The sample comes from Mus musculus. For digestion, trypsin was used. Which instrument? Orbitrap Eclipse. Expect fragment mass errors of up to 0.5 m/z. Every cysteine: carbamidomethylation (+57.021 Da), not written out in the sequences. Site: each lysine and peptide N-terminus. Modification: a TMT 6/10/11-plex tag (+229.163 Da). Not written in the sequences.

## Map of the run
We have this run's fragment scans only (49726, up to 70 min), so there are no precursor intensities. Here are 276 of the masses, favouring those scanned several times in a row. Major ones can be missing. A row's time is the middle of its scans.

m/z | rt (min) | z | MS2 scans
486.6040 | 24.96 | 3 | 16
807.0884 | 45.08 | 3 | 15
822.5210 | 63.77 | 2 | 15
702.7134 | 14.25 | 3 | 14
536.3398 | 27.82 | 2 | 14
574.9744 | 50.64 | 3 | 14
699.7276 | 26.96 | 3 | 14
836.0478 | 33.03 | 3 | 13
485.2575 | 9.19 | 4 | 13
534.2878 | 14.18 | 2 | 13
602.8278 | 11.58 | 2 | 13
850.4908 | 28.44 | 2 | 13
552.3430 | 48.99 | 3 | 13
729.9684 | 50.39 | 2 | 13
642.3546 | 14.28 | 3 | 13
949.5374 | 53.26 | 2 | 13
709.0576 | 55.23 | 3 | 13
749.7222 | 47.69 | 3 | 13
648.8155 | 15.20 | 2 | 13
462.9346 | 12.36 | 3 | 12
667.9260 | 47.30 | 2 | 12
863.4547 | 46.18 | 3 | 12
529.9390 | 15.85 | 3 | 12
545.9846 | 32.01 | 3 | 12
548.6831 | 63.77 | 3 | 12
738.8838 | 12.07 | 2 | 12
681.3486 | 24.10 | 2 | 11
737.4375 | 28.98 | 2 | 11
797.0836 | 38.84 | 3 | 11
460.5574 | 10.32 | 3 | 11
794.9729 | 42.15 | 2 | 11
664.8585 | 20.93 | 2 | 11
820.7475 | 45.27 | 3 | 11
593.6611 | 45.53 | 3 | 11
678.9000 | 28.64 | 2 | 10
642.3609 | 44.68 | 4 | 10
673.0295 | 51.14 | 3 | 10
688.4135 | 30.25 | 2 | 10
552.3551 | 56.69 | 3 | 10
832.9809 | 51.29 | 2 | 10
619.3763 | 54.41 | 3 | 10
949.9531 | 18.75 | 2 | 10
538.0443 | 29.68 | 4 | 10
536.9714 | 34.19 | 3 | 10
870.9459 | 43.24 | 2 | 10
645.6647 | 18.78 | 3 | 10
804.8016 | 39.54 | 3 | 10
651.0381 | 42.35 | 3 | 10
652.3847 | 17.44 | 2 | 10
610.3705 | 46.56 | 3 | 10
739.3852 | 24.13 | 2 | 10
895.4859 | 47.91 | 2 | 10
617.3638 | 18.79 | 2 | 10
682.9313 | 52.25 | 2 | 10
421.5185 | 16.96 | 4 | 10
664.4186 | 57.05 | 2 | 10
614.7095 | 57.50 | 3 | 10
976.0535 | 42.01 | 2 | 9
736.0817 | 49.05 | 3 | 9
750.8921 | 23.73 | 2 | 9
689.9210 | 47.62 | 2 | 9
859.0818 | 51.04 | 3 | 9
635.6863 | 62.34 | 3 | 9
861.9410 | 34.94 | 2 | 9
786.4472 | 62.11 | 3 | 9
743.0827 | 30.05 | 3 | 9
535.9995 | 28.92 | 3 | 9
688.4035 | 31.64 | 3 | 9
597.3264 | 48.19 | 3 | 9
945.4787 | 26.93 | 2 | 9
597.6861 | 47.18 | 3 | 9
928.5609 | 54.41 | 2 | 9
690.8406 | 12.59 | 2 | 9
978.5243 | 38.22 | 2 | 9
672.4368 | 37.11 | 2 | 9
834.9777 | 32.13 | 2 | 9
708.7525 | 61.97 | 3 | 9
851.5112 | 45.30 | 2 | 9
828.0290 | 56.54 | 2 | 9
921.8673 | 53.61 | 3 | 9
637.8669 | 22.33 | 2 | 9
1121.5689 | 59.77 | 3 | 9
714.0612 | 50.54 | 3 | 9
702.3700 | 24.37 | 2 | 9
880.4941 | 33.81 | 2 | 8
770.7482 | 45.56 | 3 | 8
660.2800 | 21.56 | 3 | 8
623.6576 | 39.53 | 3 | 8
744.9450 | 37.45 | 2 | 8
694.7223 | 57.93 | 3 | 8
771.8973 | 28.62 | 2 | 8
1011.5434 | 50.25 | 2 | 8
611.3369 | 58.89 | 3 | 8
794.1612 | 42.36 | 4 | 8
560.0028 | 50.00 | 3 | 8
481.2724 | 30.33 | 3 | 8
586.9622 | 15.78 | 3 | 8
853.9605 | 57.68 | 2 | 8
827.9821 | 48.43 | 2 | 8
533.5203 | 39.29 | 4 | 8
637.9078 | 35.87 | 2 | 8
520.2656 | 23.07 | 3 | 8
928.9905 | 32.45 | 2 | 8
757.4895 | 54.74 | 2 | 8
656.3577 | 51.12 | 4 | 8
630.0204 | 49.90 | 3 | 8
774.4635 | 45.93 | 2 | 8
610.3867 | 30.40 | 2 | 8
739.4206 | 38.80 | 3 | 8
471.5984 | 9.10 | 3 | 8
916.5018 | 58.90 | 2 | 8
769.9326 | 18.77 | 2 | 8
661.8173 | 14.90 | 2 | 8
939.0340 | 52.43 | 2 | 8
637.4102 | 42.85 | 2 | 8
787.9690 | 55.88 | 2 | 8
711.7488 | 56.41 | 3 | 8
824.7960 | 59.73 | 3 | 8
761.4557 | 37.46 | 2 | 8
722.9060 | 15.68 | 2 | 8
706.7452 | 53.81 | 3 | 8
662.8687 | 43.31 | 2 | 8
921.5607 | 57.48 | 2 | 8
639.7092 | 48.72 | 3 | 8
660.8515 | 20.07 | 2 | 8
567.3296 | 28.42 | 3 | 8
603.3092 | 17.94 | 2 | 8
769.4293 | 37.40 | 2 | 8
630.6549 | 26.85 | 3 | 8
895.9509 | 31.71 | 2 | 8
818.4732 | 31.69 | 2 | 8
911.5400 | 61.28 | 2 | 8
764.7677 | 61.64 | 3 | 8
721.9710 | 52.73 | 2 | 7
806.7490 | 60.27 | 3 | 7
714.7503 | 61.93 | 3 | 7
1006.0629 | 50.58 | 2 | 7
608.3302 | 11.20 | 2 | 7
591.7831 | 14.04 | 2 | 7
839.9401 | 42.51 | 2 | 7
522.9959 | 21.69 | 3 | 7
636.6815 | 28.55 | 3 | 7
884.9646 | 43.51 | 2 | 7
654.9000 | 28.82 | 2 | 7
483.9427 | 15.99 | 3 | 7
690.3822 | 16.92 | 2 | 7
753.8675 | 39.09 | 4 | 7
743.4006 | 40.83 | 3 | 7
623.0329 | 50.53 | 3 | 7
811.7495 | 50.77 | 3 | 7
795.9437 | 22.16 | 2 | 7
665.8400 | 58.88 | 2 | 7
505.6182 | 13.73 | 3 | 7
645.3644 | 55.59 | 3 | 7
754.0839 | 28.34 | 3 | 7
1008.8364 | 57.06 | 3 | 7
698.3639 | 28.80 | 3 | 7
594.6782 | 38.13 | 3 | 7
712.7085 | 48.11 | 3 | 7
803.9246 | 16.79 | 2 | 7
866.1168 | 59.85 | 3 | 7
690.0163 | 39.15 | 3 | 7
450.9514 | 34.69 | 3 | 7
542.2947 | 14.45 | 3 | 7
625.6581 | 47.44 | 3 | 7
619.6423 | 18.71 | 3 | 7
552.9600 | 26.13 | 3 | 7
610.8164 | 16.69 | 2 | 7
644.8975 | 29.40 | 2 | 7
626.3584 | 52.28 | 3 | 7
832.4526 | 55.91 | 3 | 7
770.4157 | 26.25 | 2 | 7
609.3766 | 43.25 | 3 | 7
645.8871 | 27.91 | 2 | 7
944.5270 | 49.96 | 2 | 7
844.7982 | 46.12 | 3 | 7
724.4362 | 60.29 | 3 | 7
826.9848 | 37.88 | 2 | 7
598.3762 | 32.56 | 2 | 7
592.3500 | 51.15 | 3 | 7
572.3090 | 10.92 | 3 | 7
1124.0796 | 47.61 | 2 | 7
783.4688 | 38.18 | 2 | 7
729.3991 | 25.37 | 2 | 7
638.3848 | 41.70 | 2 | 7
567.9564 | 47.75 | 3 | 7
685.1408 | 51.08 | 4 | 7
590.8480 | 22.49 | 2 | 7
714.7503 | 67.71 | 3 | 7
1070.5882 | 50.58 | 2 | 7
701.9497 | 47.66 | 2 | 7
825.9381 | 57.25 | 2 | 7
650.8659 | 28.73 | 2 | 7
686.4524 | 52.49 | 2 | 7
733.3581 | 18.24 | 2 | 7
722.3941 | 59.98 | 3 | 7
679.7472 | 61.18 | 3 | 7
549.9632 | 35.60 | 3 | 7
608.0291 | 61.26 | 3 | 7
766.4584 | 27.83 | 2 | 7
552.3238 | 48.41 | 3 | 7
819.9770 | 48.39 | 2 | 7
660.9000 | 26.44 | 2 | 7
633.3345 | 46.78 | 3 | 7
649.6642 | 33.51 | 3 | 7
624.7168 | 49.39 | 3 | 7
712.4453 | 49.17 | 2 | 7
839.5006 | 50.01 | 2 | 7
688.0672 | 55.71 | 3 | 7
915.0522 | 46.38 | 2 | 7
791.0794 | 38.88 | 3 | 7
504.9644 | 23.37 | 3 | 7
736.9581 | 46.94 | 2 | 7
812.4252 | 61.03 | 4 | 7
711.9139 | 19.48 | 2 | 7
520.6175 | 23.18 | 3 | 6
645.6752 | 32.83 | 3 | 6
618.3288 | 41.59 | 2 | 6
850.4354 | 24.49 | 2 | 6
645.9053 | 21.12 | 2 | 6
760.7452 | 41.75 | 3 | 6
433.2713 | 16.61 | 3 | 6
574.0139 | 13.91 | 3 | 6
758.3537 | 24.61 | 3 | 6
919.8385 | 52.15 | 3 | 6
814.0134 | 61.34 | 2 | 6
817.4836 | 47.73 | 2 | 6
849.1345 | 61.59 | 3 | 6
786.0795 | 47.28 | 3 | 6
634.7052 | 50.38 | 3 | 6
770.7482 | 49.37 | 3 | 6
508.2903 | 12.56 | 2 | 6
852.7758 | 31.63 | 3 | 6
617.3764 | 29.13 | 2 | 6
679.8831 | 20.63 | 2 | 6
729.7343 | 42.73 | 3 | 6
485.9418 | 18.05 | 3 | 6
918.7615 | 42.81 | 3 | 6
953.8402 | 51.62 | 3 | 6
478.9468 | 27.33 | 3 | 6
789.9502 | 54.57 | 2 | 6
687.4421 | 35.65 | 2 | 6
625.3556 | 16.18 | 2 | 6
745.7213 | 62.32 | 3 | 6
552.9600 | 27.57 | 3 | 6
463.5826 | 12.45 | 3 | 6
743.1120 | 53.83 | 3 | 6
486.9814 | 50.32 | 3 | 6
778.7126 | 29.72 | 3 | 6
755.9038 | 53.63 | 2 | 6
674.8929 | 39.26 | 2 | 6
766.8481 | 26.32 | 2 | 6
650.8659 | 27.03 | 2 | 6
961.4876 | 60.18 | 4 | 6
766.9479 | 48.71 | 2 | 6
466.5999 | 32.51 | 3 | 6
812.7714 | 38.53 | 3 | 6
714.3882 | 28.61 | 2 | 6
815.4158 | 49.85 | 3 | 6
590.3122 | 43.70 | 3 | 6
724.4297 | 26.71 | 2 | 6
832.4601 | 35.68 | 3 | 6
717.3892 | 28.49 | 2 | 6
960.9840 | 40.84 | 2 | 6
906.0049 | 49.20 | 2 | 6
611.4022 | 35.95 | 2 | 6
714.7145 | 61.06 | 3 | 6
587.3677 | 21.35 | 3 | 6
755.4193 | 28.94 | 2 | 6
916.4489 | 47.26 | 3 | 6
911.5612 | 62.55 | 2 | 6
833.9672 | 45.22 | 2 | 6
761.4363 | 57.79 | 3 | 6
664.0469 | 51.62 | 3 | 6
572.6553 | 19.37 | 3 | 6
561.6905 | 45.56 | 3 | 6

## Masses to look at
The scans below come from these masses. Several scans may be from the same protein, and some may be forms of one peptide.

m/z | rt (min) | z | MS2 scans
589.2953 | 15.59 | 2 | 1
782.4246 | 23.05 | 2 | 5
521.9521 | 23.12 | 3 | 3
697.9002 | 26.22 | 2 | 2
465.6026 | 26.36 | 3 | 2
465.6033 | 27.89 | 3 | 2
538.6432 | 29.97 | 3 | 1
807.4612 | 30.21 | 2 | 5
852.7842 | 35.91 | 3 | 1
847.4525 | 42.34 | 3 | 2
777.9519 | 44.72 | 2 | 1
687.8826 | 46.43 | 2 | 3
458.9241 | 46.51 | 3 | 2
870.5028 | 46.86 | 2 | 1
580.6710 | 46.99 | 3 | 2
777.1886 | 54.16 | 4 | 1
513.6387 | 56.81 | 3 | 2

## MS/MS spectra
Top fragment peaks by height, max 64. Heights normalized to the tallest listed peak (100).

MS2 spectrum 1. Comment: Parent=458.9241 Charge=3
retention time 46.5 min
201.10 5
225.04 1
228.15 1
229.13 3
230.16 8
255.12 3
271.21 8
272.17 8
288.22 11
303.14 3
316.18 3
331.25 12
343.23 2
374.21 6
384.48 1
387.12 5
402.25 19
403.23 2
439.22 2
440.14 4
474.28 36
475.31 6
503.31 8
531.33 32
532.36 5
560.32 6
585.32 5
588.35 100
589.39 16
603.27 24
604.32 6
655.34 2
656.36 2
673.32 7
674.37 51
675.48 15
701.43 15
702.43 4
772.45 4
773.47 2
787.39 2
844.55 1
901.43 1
Assigned peaks: b(4) = 588.35; y(5) = 674.37; y(3) = 474.28; b(3) = 531.33; y(4) = 603.27; b(2) = 402.25; b(4) isotope = 589.39; b(5) = 701.43; y(5) isotope = 675.48; b(1) = 331.25; y(2) = 288.22; a(3) = 503.31; y(2)-NH3 = 271.21; y(4) isotope = 604.32; a(2) = 374.21; a(4) = 560.32; y(3) isotope = 475.31; y(4)-H2O = 585.32; b(3) isotope = 532.36; b(6) = 772.45; b(5) isotope = 702.43; a(1) = 303.14; b(2) isotope = 403.23; b(6) isotope = 773.47; y(6) = 787.39; b(7) = 901.43; y(7) = 844.55
Proposed peptide: TAEGIAEWLR
Match probability: 99%
Source protein: Protein disulfide-isomerase A2 (Pdia2, D3Z6P0)

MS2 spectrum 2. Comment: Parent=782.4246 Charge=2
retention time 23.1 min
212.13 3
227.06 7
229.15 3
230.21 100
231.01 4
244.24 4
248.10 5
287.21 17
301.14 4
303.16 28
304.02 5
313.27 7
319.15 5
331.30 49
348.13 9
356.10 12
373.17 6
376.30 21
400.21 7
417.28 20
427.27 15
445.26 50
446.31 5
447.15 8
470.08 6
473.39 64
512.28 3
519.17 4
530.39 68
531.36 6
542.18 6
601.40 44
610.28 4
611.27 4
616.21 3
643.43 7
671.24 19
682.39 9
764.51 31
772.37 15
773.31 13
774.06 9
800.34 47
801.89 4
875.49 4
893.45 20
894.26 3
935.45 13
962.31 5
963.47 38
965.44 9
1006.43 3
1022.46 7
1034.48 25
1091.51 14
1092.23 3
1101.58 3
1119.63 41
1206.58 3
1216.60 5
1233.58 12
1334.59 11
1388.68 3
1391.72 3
Assigned peaks: y(3) = 530.39; y(2) = 473.39; b(2) = 445.26; b(1) = 331.30; b(5) = 800.34; y(4) = 601.40; y(8) = 1119.63; b(6) = 963.47; y(5) = 764.51; a(1) = 303.16; b(7) = 1034.48; y(1) = 376.30; y(6) = 893.45; a(2) = 417.28; b(4) = 671.24; a(5) = 772.37; b(2)-H2O = 427.27; b(8) = 1091.51; a(6) = 935.45; y(9) = 1233.58; a(4) = 643.43; y(7) = 1022.46; b(3) = 542.18; y(3) isotope = 531.36; b(2) isotope = 446.31; y(9)-NH3 = 1216.60; y(6)-H2O = 875.49; y(8)-H2O = 1101.58; y(6) isotope = 894.26; a(7) = 1006.43
Proposed peptide: TNPEEYAGPK
Match probability: 99%
Source protein: Protein disulfide-isomerase A2 (Pdia2, D3Z6P0)

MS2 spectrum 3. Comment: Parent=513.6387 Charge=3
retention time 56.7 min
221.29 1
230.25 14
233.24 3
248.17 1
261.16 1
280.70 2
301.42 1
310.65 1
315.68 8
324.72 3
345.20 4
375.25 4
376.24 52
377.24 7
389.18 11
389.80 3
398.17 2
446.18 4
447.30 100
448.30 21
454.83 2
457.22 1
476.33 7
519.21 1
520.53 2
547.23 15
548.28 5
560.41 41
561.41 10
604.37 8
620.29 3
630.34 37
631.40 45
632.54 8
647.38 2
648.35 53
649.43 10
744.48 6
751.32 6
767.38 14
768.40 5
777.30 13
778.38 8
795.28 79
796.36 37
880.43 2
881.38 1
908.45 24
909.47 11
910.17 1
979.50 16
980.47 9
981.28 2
Assigned peaks: y(2) = 447.30; b(5) = 795.28; b(4) = 648.35; y(1) = 376.24; y(4) = 631.40; y(3) = 560.41; b(5) isotope = 796.36; b(4)-H2O = 630.34; b(6) = 908.45; y(2) isotope = 448.30; b(7) = 979.50; b(3) = 547.23; a(5) = 767.38; b(5)-H2O = 777.30; b(6) isotope = 909.47; b(5)-H2O(2+) = 389.18; y(3) isotope = 561.41; b(4) isotope = 649.43; b(7) isotope = 980.47; y(4) isotope = 632.54; b(5)-H2O isotope = 778.38; b(2) = 476.33; y(1) isotope = 377.24; y(5) = 744.48; b(3) isotope = 548.28; b(1) = 345.20; a(4) = 620.29; y(3)(2+) = 280.70; b(6)(2+) = 454.83; b(5)(2+) = 398.17
Proposed peptide: DMATFLALAK
Match probability: 99%
Source protein: Protein disulfide-isomerase A2 (Pdia2, D3Z6P0)

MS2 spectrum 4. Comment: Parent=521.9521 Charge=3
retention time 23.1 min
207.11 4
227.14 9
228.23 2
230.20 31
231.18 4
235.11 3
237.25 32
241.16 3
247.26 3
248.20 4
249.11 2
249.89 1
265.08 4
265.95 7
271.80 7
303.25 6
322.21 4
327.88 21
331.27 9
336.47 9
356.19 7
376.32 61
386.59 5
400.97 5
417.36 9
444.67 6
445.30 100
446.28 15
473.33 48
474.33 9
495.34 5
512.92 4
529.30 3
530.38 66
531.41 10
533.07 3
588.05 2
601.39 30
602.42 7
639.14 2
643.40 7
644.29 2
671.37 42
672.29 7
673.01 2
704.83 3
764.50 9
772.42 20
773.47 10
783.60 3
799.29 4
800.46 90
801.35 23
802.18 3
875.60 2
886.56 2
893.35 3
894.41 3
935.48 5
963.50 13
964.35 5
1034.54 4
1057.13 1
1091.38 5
The same neutral mass as scan 2, in a different charge state and at about the same time. The peaks in common include scan 2's b(5), b(6), b(7), y(1), y(2), y(3), y(4) and y(5).
Assigned peaks: b(2) = 445.30; b(5) = 800.46; y(3) = 530.38; y(1) = 376.32; y(2) = 473.33; b(4) = 671.37; y(2)(2+) = 237.25; y(4) = 601.39; b(5) isotope = 801.35; a(5) = 772.42; b(2) isotope = 446.28; b(6) = 963.50; y(3) isotope = 531.41; a(2) = 417.36; y(2) isotope = 474.33; b(4)(2+) = 336.47; y(5) = 764.50; b(1) = 331.27; a(4) = 643.40; b(4) isotope = 672.29; y(4) isotope = 602.42; a(1) = 303.25; b(5)(2+) = 400.97; b(6) isotope = 964.35; b(7) = 1034.54
Proposed peptide: TNPEEYAGPK
Match probability: 99%
Source protein: Protein disulfide-isomerase A2 (Pdia2, D3Z6P0)

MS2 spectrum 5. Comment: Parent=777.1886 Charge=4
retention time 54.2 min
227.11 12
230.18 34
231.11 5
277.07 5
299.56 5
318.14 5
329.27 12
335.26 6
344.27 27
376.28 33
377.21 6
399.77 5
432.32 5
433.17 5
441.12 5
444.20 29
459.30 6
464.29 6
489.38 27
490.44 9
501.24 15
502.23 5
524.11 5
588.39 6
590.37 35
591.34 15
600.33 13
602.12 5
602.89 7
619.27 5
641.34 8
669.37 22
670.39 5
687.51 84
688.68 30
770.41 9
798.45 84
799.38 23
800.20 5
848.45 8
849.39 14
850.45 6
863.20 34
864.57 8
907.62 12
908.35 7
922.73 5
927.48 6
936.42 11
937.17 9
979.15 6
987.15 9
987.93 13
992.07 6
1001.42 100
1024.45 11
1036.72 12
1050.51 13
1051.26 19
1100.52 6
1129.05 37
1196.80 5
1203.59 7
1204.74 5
Assigned peaks: b(14)(2+) = 1001.42; b(6) or b(11)(2+) = 798.45; y(4) = 687.51; b(17)(2+) = 1129.05; y(3) = 590.37; b(12)(2+) = 863.20; y(1) = 376.28; y(4) isotope = 688.68; b(2) = 444.20; y(2) = 489.38; y(4)(2+) = 344.27; b(5) = 669.37; y(3) isotope = 591.34; b(3) = 501.24; b(15)(2+) = 1050.51; y(6) = 907.62; b(1) = 329.27; b(13)(2+) = 936.42; b(8) = 1024.45; y(2) isotope = 490.44; a(6) or y(16)(3+) = 770.41; y(1) isotope = 377.21; b(14)-H2O(2+) = 992.07; b(13)-H2O(2+) = 927.48; b(5) isotope = 670.39; b(3) isotope = 502.23
Proposed peptide: VDGPAEPELTKEFEVVGYPTLK
Match probability: 99%
Source protein: Protein disulfide-isomerase A2 (Pdia2, D3Z6P0)

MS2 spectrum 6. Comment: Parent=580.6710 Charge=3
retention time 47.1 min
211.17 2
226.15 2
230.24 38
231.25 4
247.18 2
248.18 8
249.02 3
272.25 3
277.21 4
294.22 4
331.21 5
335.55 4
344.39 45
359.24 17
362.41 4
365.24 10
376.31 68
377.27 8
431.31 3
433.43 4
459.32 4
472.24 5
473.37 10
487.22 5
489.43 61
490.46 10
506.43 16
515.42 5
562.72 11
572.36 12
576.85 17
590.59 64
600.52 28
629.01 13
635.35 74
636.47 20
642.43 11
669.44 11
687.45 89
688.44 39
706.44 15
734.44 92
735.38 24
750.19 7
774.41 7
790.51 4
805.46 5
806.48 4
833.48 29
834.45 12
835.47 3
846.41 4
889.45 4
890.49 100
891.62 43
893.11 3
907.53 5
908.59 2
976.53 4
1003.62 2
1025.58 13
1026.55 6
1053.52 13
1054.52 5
Compared with scan 5, the neutral mass is about 1365.73 Da lighter. Shared peaks include scan 5's y(1), y(2), y(3), y(4), y(4)(2+) and y(6).
Assigned peaks: b(6) = 890.49; b(4) = 734.44; y(4) = 687.45; b(3) = 635.35; y(1) = 376.31; y(3) = 590.59; y(2) = 489.43; y(4)(2+) = 344.39; b(6) isotope = 891.62; y(4) isotope = 688.44; b(5) = 833.48; b(4) isotope = 735.38; b(3) isotope = 636.47; b(1) = 359.24; b(2) = 506.43; a(4) = 706.44; a(7) = 1025.58; b(7) = 1053.52; b(5) isotope = 834.45; y(3)-H2O = 572.36; y(4)-H2O = 669.44; y(2) isotope = 490.46; y(1) isotope = 377.27; y(6) = 907.53; b(7) isotope = 1054.52; a(1) = 331.21; y(6) isotope = 908.59
Proposed peptide: EFEVVGYPTLK
Match probability: 99%
Source protein: Protein disulfide-isomerase A2 (Pdia2, D3Z6P0)

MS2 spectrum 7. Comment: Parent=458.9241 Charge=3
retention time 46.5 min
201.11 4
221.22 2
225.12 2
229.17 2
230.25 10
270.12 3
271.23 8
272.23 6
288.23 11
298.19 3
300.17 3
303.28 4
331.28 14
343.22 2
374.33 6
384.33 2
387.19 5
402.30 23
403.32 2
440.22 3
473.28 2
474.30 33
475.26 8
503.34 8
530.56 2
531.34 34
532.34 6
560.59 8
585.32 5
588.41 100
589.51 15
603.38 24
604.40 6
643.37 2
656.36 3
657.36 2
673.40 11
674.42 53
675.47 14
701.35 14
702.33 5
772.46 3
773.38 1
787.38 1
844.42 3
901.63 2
Same precursor as scan 1 and at about the same time. Shared peaks include that scan's b(5), b(6), b(7), y(2), y(3), y(4), y(5) and y(7).
Assigned peaks: b(4) = 588.41; y(5) = 674.42; b(3) = 531.34; y(3) = 474.30; y(4) = 603.38; b(2) = 402.30; b(4) isotope = 589.51; y(5) isotope = 675.47; b(5) = 701.35; b(1) = 331.28; a(5) = 673.40; y(2) = 288.23; y(2)-NH3 = 271.23; a(3) = 503.34; y(3) isotope = 475.26; b(3) isotope = 532.34; a(2) = 374.33; y(4) isotope = 604.40; y(4)-H2O = 585.32; b(5) isotope = 702.33; a(1) = 303.28; b(6) = 772.46; y(5)-H2O = 656.36; y(7) = 844.42; b(2) isotope = 403.32; b(7) = 901.63; b(6) isotope = 773.38
Proposed peptide: TAEGIAEWLR
Match probability: 99%
Source protein: Protein disulfide-isomerase A2 (Pdia2, D3Z6P0)

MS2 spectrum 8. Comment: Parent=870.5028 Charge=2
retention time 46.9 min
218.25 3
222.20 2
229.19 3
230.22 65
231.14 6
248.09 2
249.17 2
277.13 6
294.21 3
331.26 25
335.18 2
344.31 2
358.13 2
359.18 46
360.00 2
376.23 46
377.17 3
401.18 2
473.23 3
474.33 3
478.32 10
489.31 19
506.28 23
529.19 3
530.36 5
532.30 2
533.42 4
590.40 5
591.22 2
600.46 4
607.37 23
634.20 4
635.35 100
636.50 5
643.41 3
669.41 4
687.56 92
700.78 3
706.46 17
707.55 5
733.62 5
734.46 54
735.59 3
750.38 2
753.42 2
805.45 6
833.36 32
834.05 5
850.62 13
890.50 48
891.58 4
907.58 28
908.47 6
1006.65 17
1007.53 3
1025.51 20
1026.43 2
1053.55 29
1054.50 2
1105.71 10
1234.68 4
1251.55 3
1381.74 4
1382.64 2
The same neutral mass as scan 6, at another charge and at about the same time. Recurring here: that scan's b(5), b(6), b(7), y(1), y(2), y(3), y(4) and y(6).
Assigned peaks: b(3) = 635.35; y(4) = 687.56; b(4) = 734.46; b(6) = 890.50; y(1) = 376.23; b(1) = 359.18; b(5) = 833.36; b(7) = 1053.55; y(6) = 907.58; a(1) = 331.26; b(2) = 506.28; a(3) = 607.37; a(7) = 1025.51; y(2) = 489.31; a(4) = 706.46; y(7) = 1006.65; y(5) = 850.62; y(8) = 1105.71; a(2) = 478.32; y(6) isotope = 908.47; a(5) = 805.45; b(3) isotope = 636.50; y(3) = 590.40; y(4)-H2O = 669.41; b(6) isotope = 891.58; y(10) = 1381.74; b(4) isotope = 735.59; y(1) isotope = 377.17; y(7) isotope = 1007.53; b(9) = 1251.55; b(7) isotope = 1054.50; b(1) isotope = 360.00; y(10) isotope = 1382.64; y(3) isotope = 591.22
Proposed peptide: EFEVVGYPTLK
Match probability: 99%
Source protein: Protein disulfide-isomerase A2 (Pdia2, D3Z6P0)

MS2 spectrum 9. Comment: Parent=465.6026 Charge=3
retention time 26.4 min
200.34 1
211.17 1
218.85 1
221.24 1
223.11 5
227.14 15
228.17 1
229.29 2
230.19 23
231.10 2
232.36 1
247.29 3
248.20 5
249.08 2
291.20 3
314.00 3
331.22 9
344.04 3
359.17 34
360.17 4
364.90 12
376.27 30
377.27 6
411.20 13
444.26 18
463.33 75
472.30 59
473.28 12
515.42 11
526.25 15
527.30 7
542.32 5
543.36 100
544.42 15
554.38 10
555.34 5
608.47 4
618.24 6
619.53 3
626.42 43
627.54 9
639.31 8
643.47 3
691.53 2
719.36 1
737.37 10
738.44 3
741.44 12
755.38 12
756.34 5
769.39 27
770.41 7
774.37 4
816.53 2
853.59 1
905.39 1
Assigned peaks: b(3) = 543.36; y(2) = 463.33; b(2) = 472.30; y(3) = 626.42; b(1) = 359.17; y(1) = 376.27; b(5) = 769.39; a(2) = 444.26; b(3) isotope = 544.42; b(2) isotope = 473.28; y(4) = 755.38; a(3) = 515.42; y(4)-H2O = 737.37; a(1) = 331.22; y(3) isotope = 627.54; b(5) isotope = 770.41; y(1) isotope = 377.27; y(4) isotope = 756.34; b(1) isotope = 360.17; y(4)-H2O isotope = 738.44
Proposed peptide: ELAPEYSK
Match probability: 99%
Source protein: Protein disulfide-isomerase A2 (Pdia2, D3Z6P0)

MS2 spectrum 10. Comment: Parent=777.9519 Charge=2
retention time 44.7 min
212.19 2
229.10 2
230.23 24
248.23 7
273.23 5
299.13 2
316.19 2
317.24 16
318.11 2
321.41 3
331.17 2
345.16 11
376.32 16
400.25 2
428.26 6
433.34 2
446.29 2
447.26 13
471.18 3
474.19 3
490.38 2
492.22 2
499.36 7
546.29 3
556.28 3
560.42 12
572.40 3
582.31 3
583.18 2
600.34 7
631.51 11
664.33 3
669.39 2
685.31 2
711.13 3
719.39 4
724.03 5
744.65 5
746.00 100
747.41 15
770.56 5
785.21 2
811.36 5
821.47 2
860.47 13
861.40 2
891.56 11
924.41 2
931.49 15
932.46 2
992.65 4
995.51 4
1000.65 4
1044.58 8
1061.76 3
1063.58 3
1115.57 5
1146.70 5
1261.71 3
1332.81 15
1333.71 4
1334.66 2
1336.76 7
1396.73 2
Against scan 3, this peptide measures about 15.99 Da heavier. Recurring here: scan 3's b(1), y(1), y(2), y(3), y(4) and y(5). Shifted by that mass: scan 3's b(2) to 492.22, b(4) to 664.33, b(5) to 811.36, b(6) to 924.41, b(7) to 995.51.
Assigned peaks: y(1) = 376.32; a(1) = 317.24; y(2) = 447.26; y(3) = 560.42; y(4) = 631.51; b(1) = 345.16; y(6) = 891.56; y(5) = 744.65; b(5) = 811.36; b(7) = 995.51; y(7) = 992.65; b(4) = 664.33; b(3)-NH3 = 546.29; y(8) = 1063.58; b(2)-H2O = 474.19; b(2) = 492.22; b(6) = 924.41; y(6)(2+) = 446.29
Proposed peptide: DM(+15.99)ATFLALAK
Match probability: 99%
Source protein: Protein disulfide-isomerase A2 (Pdia2, D3Z6P0)

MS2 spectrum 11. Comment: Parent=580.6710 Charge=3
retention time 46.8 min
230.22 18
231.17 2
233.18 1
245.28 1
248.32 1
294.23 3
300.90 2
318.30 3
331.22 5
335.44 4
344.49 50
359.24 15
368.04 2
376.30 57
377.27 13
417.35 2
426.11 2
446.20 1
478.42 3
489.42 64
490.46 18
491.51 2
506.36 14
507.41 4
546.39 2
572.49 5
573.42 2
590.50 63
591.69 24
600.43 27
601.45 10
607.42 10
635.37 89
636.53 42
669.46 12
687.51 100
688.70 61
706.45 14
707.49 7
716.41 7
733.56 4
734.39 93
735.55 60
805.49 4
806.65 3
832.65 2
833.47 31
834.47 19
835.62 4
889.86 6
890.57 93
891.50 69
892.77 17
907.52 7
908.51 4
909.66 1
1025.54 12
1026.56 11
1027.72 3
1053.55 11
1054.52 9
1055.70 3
Same precursor as scan 6 and at about the same time. The peaks in common include that scan's b(6), b(7), y(1), y(2), y(3), y(4), y(4)(2+) and y(6).
Assigned peaks: y(4) = 687.51; b(4) = 734.39; b(6) = 890.57; b(3) = 635.37; b(6) isotope = 891.50; y(2) = 489.42; y(3) = 590.50; y(1) = 376.30; y(4)(2+) = 344.49; b(3) isotope = 636.53; b(5) = 833.47; y(3) isotope = 591.69; b(5) isotope = 834.47; y(2) isotope = 490.46; b(1) = 359.24; a(4) = 706.45; b(2) = 506.36; y(1) isotope = 377.27; a(7) = 1025.54; y(4)-H2O = 669.46; b(7) = 1053.55; a(3) = 607.42; b(4)-H2O = 716.41; y(6) = 907.52; y(3)-H2O = 572.49; a(1) = 331.22; y(6) isotope = 908.51; b(2) isotope = 507.41; a(2) = 478.42; y(3)-H2O isotope = 573.42
Proposed peptide: EFEVVGYPTLK
Match probability: 99%
Source protein: Protein disulfide-isomerase A2 (Pdia2, D3Z6P0)

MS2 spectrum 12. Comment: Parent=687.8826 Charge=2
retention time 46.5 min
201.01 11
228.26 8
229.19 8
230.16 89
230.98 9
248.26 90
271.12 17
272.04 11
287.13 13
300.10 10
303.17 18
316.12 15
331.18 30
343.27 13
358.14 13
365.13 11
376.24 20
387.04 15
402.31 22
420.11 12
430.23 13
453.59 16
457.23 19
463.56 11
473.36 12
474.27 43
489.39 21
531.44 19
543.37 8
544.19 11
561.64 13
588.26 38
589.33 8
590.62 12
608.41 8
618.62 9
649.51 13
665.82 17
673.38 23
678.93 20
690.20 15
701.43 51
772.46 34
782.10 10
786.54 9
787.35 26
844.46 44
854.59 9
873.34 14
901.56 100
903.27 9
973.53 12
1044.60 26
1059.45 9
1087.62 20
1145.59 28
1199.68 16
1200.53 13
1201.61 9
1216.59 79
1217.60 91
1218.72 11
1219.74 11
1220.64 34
Same neutral mass as scan 1, in a different charge state and at about the same time. Shared peaks include scan 1's b(3), b(4), b(5), b(6), b(7), y(3), y(6) and y(7).
Assigned peaks: b(7) = 901.56; b(5) = 701.43; y(7) = 844.46; y(3) = 474.27; b(4) = 588.26; b(6) = 772.46; b(1) = 331.18; y(6) = 787.35; y(9) = 1044.60; a(5) = 673.38; b(2) = 402.31; b(8) = 1087.62; precursor-H2O(2+) = 678.93; b(3) = 531.44; y(3)-NH3 = 457.23; a(1) = 303.17; y(8) = 973.53; b(4) isotope = 589.33
Proposed peptide: TAEGIAEWLR
Match probability: 99%
Source protein: Protein disulfide-isomerase A2 (Pdia2, D3Z6P0)

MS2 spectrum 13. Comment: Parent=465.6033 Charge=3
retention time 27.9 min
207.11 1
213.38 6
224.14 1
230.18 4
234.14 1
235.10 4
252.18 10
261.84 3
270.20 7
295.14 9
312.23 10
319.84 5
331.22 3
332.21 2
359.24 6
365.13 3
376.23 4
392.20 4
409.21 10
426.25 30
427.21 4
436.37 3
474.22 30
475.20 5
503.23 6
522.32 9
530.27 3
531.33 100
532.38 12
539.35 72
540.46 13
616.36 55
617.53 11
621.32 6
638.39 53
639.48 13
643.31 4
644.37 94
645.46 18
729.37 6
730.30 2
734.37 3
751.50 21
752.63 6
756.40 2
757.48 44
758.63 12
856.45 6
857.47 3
Assigned peaks: b(3) = 531.33; b(4) = 644.37; y(4) = 539.35; a(4) = 616.36; y(5) = 638.39; b(5) = 757.48; b(2) = 474.22; y(3) = 426.25; y(6) = 751.50; b(4) isotope = 645.46; y(4) isotope = 540.46; y(5) isotope = 639.48; b(5) isotope = 758.63; b(3) isotope = 532.38; y(3)-NH3 = 409.21; y(2) = 312.23; y(2)-NH3 = 295.14; y(4)-NH3 = 522.32; y(4)(2+) = 270.20; b(1) = 359.24; b(6) = 856.45; a(3) = 503.23; y(6) isotope = 752.63; y(5)(2+) = 319.84; b(2) isotope = 475.20; y(3) isotope = 427.21; y(6)(2+) = 376.23; b(6) isotope = 857.47; a(1) = 331.22
Proposed peptide: EDGILVLNHR
Match probability: 99%
Source protein: Protein disulfide-isomerase A2 (Pdia2, D3Z6P0)

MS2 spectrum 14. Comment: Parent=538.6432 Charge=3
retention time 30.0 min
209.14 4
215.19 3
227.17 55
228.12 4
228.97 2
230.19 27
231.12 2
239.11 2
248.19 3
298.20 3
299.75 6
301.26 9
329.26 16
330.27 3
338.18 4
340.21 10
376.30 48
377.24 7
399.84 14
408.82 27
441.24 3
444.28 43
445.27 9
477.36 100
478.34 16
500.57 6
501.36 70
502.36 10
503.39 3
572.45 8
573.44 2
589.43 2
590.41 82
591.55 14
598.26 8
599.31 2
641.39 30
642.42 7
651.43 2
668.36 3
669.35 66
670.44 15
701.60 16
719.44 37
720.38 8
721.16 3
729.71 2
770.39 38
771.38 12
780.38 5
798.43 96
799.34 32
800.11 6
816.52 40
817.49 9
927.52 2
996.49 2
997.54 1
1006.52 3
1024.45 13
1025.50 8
Compared with scan 5, this peptide measures about 1491.82 Da lighter. Shared peaks include scan 5's b(1), b(2), b(3), b(5), b(8) and y(1).
Assigned peaks: y(2) = 477.36; b(6) = 798.43; y(3) = 590.41; b(3) = 501.36; b(5) = 669.35; y(1) = 376.30; b(2) = 444.28; y(5) = 816.52; y(4) = 719.44; b(6) isotope = 799.34; y(5)(2+) = 408.82; b(1) = 329.26; y(2) isotope = 478.34; b(5) isotope = 670.44; y(3) isotope = 591.55; b(6)(2+) or y(5)-H2O(2+) = 399.84; b(8) = 1024.45; b(3) isotope = 502.36; y(5) isotope = 817.49; a(1) = 301.26; b(2) isotope = 445.27; y(4) isotope = 720.38; y(3)-H2O = 572.45; b(4) = 598.26; b(8) isotope = 1025.50; y(1) isotope = 377.24; b(6)-H2O = 780.38; b(8)-H2O = 1006.52; b(4) isotope = 599.31; y(6)-H2O = 927.52
Proposed peptide: VDGPAEPELTK
Match probability: 99%
Source protein: Protein disulfide-isomerase A2 (Pdia2, D3Z6P0)

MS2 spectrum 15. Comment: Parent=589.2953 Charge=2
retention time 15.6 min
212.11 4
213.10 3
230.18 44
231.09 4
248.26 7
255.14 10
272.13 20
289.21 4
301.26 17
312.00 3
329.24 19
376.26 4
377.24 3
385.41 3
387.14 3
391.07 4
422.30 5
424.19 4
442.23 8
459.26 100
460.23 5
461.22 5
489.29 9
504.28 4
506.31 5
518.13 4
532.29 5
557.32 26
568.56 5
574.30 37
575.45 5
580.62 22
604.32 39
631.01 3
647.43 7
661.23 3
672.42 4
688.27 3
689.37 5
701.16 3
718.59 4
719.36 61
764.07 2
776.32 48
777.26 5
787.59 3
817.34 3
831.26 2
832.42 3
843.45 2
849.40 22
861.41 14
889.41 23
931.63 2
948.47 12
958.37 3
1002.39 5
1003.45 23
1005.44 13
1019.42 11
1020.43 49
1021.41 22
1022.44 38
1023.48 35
Assigned peaks: y(4) = 459.26; b(4) = 719.36; b(5) = 776.32; y(4)(2+) = 230.18; b(3) = 604.32; y(5) = 574.30; y(5)-NH3 = 557.32; b(7) = 1003.45; b(6) = 889.41; precursor-H2O(2+) = 580.62; y(7) = 849.40; y(2)-NH3 = 272.13; b(1) = 329.24; a(1) = 301.26; a(6) = 861.41; b(2) = 489.29; y(4)-NH3 = 442.23; a(2) = 461.22; y(5) isotope = 575.45; y(6) = 689.37; y(4) isotope = 460.23; b(5) isotope = 777.26; y(2) = 289.21; y(7)-NH3 = 832.42; y(7)-H2O = 831.26
Proposed peptide: VCDDGINR
Match probability: 99%
Source protein: Alpha- and gamma-adaptin-binding protein p34 (Aagab, Q8R2R3)

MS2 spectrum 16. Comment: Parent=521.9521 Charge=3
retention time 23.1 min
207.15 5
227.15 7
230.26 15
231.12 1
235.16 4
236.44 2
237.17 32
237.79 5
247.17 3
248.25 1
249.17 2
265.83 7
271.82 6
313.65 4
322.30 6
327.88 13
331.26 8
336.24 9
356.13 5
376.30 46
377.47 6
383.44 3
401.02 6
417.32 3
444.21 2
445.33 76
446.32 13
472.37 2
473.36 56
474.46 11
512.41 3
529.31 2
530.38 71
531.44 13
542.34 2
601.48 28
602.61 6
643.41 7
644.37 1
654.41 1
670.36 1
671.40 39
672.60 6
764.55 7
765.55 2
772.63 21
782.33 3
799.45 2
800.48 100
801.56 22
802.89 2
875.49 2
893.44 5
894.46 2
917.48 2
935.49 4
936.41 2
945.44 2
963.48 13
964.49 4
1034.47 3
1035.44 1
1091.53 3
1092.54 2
The same precursor as scan 4 and at about the same time. Shared peaks include that scan's b(6), b(7), y(1), y(2), y(2)(2+), y(3), y(4) and y(5).
Assigned peaks: b(5) = 800.48; b(2) = 445.33; y(3) = 530.38; y(2) = 473.36; y(1) = 376.30; b(4) = 671.40; y(2)(2+) = 237.17; y(4) = 601.48; b(5) isotope = 801.56; b(6) = 963.48; b(2) isotope = 446.32; y(3) isotope = 531.44; y(2) isotope = 474.46; b(4)(2+) = 336.24; b(1) = 331.26; a(4) = 643.41; y(5) = 764.55; y(3)(2+) = 265.83; y(1) isotope = 377.47; y(4) isotope = 602.61; y(6) = 893.44; b(6) isotope = 964.49; a(2) = 417.32; b(7) = 1034.47; b(8) = 1091.53; y(5) isotope = 765.55; b(3) = 542.34; b(8) isotope = 1092.54; y(6) isotope = 894.46; b(7) isotope = 1035.44
Proposed peptide: TNPEEYAGPK
Match probability: 99%
Source protein: Protein disulfide-isomerase A2 (Pdia2, D3Z6P0)

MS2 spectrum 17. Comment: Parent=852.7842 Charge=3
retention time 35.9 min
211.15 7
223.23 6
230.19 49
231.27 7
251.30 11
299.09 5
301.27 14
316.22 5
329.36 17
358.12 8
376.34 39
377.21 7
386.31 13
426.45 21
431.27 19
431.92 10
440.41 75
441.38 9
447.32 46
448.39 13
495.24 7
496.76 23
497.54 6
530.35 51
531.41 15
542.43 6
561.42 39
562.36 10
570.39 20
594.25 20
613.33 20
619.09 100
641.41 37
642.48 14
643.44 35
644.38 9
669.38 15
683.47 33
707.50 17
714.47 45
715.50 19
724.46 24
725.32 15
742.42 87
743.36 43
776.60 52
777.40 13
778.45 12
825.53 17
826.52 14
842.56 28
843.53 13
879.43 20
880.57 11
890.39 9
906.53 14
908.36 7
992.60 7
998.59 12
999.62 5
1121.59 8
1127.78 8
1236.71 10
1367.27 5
Assigned peaks: b(10)(2+) = 619.09; b(6) = 742.42; b(7)(2+) = 440.41; b(13)(2+) = 776.60; y(2) = 447.32; a(6) = 714.47; b(6) isotope = 743.36; b(9)(2+) = 561.42; y(1) = 376.34; b(5) = 641.41; b(11)(2+) = 683.47; b(6)-H2O or y(18)(3+) = 724.46; b(8)(2+) = 496.76; y(3) = 594.25; b(4) = 570.39; b(7) = 879.43; b(1) = 329.36; y(4) = 707.50; a(1) = 301.27; b(5) isotope = 642.48; y(6) = 906.53; y(2) isotope = 448.39; b(2) = 386.31; y(5) = 778.45; b(7) isotope = 880.57; b(10) = 1236.71; b(15)(2+) = 890.39; b(9) = 1121.59; y(14)(2+) = 908.36; b(8) = 992.60; y(1) isotope = 377.21; a(4) = 542.43
Proposed peptide: VGPSATHLEDEEGVQALM(+15.99)AK
Match probability: 99%
Source protein: Protein disulfide-isomerase A2 (Pdia2, D3Z6P0)

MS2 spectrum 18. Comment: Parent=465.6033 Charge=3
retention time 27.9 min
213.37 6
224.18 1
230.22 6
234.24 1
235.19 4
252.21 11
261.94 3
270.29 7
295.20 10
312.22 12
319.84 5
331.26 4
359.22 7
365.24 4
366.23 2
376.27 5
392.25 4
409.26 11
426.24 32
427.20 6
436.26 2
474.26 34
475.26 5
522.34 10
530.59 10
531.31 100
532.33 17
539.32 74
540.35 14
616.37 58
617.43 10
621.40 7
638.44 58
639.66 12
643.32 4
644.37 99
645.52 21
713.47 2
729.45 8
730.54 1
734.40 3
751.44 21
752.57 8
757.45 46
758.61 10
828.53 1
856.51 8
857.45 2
The same precursor as scan 13 and at about the same time. Recurring here: scan 13's y(2), y(3), y(4), y(4)(2+), y(5), y(5)(2+), y(6) and y(6)(2+).
Assigned peaks: b(3) = 531.31; b(4) = 644.37; y(4) = 539.32; y(5) = 638.44; a(4) = 616.37; b(5) = 757.45; b(2) = 474.26; y(3) = 426.24; y(6) = 751.44; b(4) isotope = 645.52; b(3) isotope = 532.33; y(4) isotope = 540.35; y(2) = 312.22; y(3)-NH3 = 409.26; b(5) isotope = 758.61; y(2)-NH3 = 295.20; y(4)-NH3 = 522.34; y(6) isotope = 752.57; b(6) = 856.51; b(1) = 359.22; y(4)(2+) = 270.29; y(5)-NH3 = 621.40; y(3) isotope = 427.20; b(2) isotope = 475.26; y(6)(2+) = 376.27; y(5)(2+) = 319.84; a(1) = 331.26; y(6)-NH3 = 734.40; b(6) isotope = 857.45
Proposed peptide: EDGILVLNHR
Match probability: 99%
Source protein: Protein disulfide-isomerase A2 (Pdia2, D3Z6P0)

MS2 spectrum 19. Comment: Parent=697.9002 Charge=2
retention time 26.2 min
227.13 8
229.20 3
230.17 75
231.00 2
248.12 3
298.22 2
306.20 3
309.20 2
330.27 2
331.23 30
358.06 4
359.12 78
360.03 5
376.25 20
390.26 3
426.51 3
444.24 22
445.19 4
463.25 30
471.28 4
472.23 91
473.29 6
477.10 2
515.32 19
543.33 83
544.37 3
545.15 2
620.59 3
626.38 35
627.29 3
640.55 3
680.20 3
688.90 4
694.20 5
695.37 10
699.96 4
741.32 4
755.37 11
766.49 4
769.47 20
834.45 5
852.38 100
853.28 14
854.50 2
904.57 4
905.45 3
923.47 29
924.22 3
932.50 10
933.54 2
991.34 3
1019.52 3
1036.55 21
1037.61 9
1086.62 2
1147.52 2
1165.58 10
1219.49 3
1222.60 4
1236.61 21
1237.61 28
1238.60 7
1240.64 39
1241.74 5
Same neutral mass as scan 9, at another charge and at about the same time. Shared peaks include that scan's b(1), b(2), b(3), b(5), y(1), y(2), y(3) and y(4).
Assigned peaks: y(5) = 852.38; b(2) = 472.23; b(3) = 543.33; b(1) = 359.12; y(3) = 626.38; a(1) = 331.23; y(2) = 463.25; y(6) = 923.47; a(2) = 444.24; y(7) = 1036.55; y(1) = 376.25; b(5) = 769.47; a(3) = 515.32; y(5) isotope = 853.28; y(4) = 755.37; b(6) = 932.50; y(7) isotope = 1037.61; b(2) isotope = 473.29; b(1) isotope = 360.03; y(5)-H2O = 834.45; precursor-H2O(2+) = 688.90; b(3) isotope = 544.37; y(3) isotope = 627.29; b(6) isotope = 933.54
Proposed peptide: ELAPEYSK
Match probability: 99%
Source protein: Protein disulfide-isomerase A2 (Pdia2, D3Z6P0)

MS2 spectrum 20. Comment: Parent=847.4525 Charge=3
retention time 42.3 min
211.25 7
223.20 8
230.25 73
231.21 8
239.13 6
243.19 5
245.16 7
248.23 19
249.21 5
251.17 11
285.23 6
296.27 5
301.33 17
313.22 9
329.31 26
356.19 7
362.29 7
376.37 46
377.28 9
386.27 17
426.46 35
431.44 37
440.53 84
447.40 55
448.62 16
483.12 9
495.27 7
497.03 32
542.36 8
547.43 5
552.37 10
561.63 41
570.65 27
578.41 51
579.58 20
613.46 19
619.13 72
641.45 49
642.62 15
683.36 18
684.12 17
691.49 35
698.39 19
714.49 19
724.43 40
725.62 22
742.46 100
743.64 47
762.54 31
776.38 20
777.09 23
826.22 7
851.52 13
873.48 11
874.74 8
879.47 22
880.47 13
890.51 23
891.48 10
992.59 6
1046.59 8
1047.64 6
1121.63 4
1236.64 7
Compared with scan 17, the neutral mass is about 16.00 Da lighter. Recurring here: scan 17's b(9), b(9)(2+), b(10), b(10)(2+), b(11)(2+), b(13)(2+), y(1) and y(2). Moved by the same mass: that scan's y(3) to 578.41, y(4) to 691.49, y(5) to 762.54.
Assigned peaks: b(6) = 742.46; b(7)(2+) = 440.53; b(10)(2+) = 619.13; y(2) = 447.40; y(3) = 578.41; b(5) = 641.45; b(6) isotope = 743.64; y(1) = 376.37; b(9)(2+) = 561.63; b(6)-H2O = 724.43; y(4) = 691.49; b(8)(2+) = 497.03; y(5) = 762.54; b(1) = 329.31; b(7) = 879.47; b(6)-H2O isotope = 725.62; b(13)(2+) = 776.38; y(3) isotope = 579.58; a(5) = 613.46; a(6) = 714.49; b(11)(2+) = 683.36; b(2) = 386.27; a(1) = 301.33; b(5) isotope = 642.62; b(7) isotope = 880.47; a(7) = 851.52; y(6)-NH3 = 873.48; b(4)-H2O = 552.37; y(1) isotope = 377.28; y(8) = 1046.59; a(4) = 542.36; y(7)(2+) = 495.27; b(14)(2+) = 826.22; b(10) = 1236.64; b(8) = 992.59; b(9) = 1121.63
Proposed peptide: VGPSATHLEDEEGVQALMAK
Match probability: 99%
Source protein: Protein disulfide-isomerase A2 (Pdia2, D3Z6P0)

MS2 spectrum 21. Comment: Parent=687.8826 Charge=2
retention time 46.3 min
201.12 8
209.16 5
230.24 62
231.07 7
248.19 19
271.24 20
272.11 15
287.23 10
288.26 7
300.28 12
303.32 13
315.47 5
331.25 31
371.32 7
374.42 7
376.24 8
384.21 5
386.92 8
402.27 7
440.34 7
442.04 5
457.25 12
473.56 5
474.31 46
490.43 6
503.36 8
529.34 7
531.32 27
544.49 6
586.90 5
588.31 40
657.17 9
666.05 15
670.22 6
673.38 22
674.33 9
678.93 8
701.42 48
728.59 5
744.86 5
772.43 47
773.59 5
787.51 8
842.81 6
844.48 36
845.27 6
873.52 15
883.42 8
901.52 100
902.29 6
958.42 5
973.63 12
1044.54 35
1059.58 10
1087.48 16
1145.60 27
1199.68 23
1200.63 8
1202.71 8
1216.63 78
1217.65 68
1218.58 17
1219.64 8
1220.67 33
Same precursor as scan 12 and at about the same time. Recurring here: that scan's b(6), b(7), b(8), y(3), y(6), y(7), y(8) and y(9).
Assigned peaks: b(7) = 901.52; b(5) = 701.42; b(6) = 772.43; y(3) = 474.31; b(4) = 588.31; y(7) = 844.48; y(9) = 1044.54; b(1) = 331.25; b(3) = 531.32; a(5) = 673.38; y(2)-NH3 = 271.24; b(8) = 1087.48; a(7) = 873.52; a(1) = 303.32; y(3)-NH3 = 457.25; y(8) = 973.63; a(8) = 1059.58; y(5) = 674.33; a(3) = 503.36; precursor-H2O(2+) = 678.93; y(6) = 787.51; b(7)-H2O = 883.42; b(2) = 402.27; a(2) = 374.42; y(2) = 288.26; b(2)-H2O = 384.21; b(6) isotope = 773.59
Proposed peptide: TAEGIAEWLR
Match probability: 99%
Source protein: Protein disulfide-isomerase A2 (Pdia2, D3Z6P0)

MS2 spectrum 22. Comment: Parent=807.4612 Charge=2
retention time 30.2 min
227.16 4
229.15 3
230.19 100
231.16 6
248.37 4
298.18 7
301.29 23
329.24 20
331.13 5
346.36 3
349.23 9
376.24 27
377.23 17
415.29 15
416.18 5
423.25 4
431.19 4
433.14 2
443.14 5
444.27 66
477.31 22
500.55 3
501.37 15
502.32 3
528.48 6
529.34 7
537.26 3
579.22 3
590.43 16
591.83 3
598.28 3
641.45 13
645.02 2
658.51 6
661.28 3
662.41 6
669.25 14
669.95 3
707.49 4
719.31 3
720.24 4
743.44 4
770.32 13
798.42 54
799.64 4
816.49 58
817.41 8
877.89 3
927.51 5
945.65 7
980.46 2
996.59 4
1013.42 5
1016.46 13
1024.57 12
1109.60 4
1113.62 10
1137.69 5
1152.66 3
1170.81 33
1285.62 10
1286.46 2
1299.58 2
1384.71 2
Same neutral mass as scan 14, at another charge and at about the same time. The peaks in common include scan 14's b(4), b(5), b(8), y(1), y(2), y(3), y(4) and y(5).
Assigned peaks: b(2) = 444.27; y(5) = 816.49; y(9) = 1170.81; y(1) = 376.24; a(1) = 301.29; y(2) = 477.31; b(1) = 329.24; y(3) = 590.43; b(3) = 501.37; b(5) = 669.25; a(5) = 641.45; y(7) = 1016.46; b(8) = 1024.57; y(8) = 1113.62; y(10) = 1285.62; y(5) isotope = 817.41; y(6) = 945.65; b(9) = 1137.69; y(6)-H2O = 927.51; a(9) = 1109.60; a(8) = 996.59; y(9)-H2O = 1152.66; b(4) = 598.28; y(4) = 719.31; b(3) isotope = 502.32; y(10) isotope = 1286.46
Proposed peptide: VDGPAEPELTK
Match probability: 99%
Source protein: Protein disulfide-isomerase A2 (Pdia2, D3Z6P0)

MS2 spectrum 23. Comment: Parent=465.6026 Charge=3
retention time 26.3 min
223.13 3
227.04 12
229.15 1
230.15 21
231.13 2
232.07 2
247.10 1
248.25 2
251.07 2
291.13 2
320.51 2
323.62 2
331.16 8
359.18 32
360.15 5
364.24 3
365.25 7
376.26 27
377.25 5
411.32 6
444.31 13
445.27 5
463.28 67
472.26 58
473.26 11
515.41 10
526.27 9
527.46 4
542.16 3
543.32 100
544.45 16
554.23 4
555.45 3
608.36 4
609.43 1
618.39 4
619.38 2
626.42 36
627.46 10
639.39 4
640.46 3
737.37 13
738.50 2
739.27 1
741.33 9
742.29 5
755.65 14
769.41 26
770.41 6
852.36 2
Same precursor as scan 9 and at about the same time. Recurring here: scan 9's b(1), b(2), b(3), b(5), y(1), y(2) and y(3).
Assigned peaks: b(3) = 543.32; y(2) = 463.28; b(2) = 472.26; y(3) = 626.42; b(1) = 359.18; y(1) = 376.26; b(5) = 769.41; b(3) isotope = 544.45; y(4)-H2O = 737.37; a(2) = 444.31; b(2) isotope = 473.26; a(3) = 515.41; y(3) isotope = 627.46; b(3)-NH3 = 526.27; a(1) = 331.16; b(5) isotope = 770.41; y(1) isotope = 377.25; b(1) isotope = 360.15; y(3)-H2O = 608.36; b(3)-NH3 isotope = 527.46; y(4)-H2O isotope = 738.50; y(3)-H2O isotope = 609.43
Proposed peptide: ELAPEYSK
Match probability: 99%
Source protein: Protein disulfide-isomerase A2 (Pdia2, D3Z6P0)

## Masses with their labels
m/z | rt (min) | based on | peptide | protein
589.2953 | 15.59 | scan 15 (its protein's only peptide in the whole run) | VCDDGINR | Aagab (rests on one peptide)
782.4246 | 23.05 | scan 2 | TNPEEYAGPK | Pdia2
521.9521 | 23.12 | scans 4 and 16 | TNPEEYAGPK | Pdia2
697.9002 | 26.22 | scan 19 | ELAPEYSK | Pdia2
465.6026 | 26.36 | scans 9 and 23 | ELAPEYSK | Pdia2
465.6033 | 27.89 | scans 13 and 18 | EDGILVLNHR | Pdia2
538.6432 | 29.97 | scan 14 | VDGPAEPELTK | Pdia2
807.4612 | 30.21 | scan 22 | VDGPAEPELTK | Pdia2
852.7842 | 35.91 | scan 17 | VGPSATHLEDEEGVQALM(+15.99)AK | Pdia2
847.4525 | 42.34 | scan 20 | VGPSATHLEDEEGVQALMAK | Pdia2
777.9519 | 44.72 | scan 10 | DM(+15.99)ATFLALAK | Pdia2
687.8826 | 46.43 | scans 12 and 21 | TAEGIAEWLR | Pdia2
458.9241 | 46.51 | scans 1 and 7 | TAEGIAEWLR | Pdia2
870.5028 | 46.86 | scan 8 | EFEVVGYPTLK | Pdia2
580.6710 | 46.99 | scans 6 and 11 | EFEVVGYPTLK | Pdia2
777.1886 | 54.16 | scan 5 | VDGPAEPELTKEFEVVGYPTLK | Pdia2
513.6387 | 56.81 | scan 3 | DMATFLALAK | Pdia2

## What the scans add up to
- Scans 1, 2, 3, 4, 5, 6, 7, 8, 9, 10, 11, 12, 13, 14, 16, 17, 18, 19, 20, 21, 22 and 23: 9 peptides of Protein disulfide-isomerase A2 (Pdia2, D3Z6P0). These scans cover residues 44-53, 79-86, 103-124, 132-151, 154-173 and 189-198 of its 527 residues.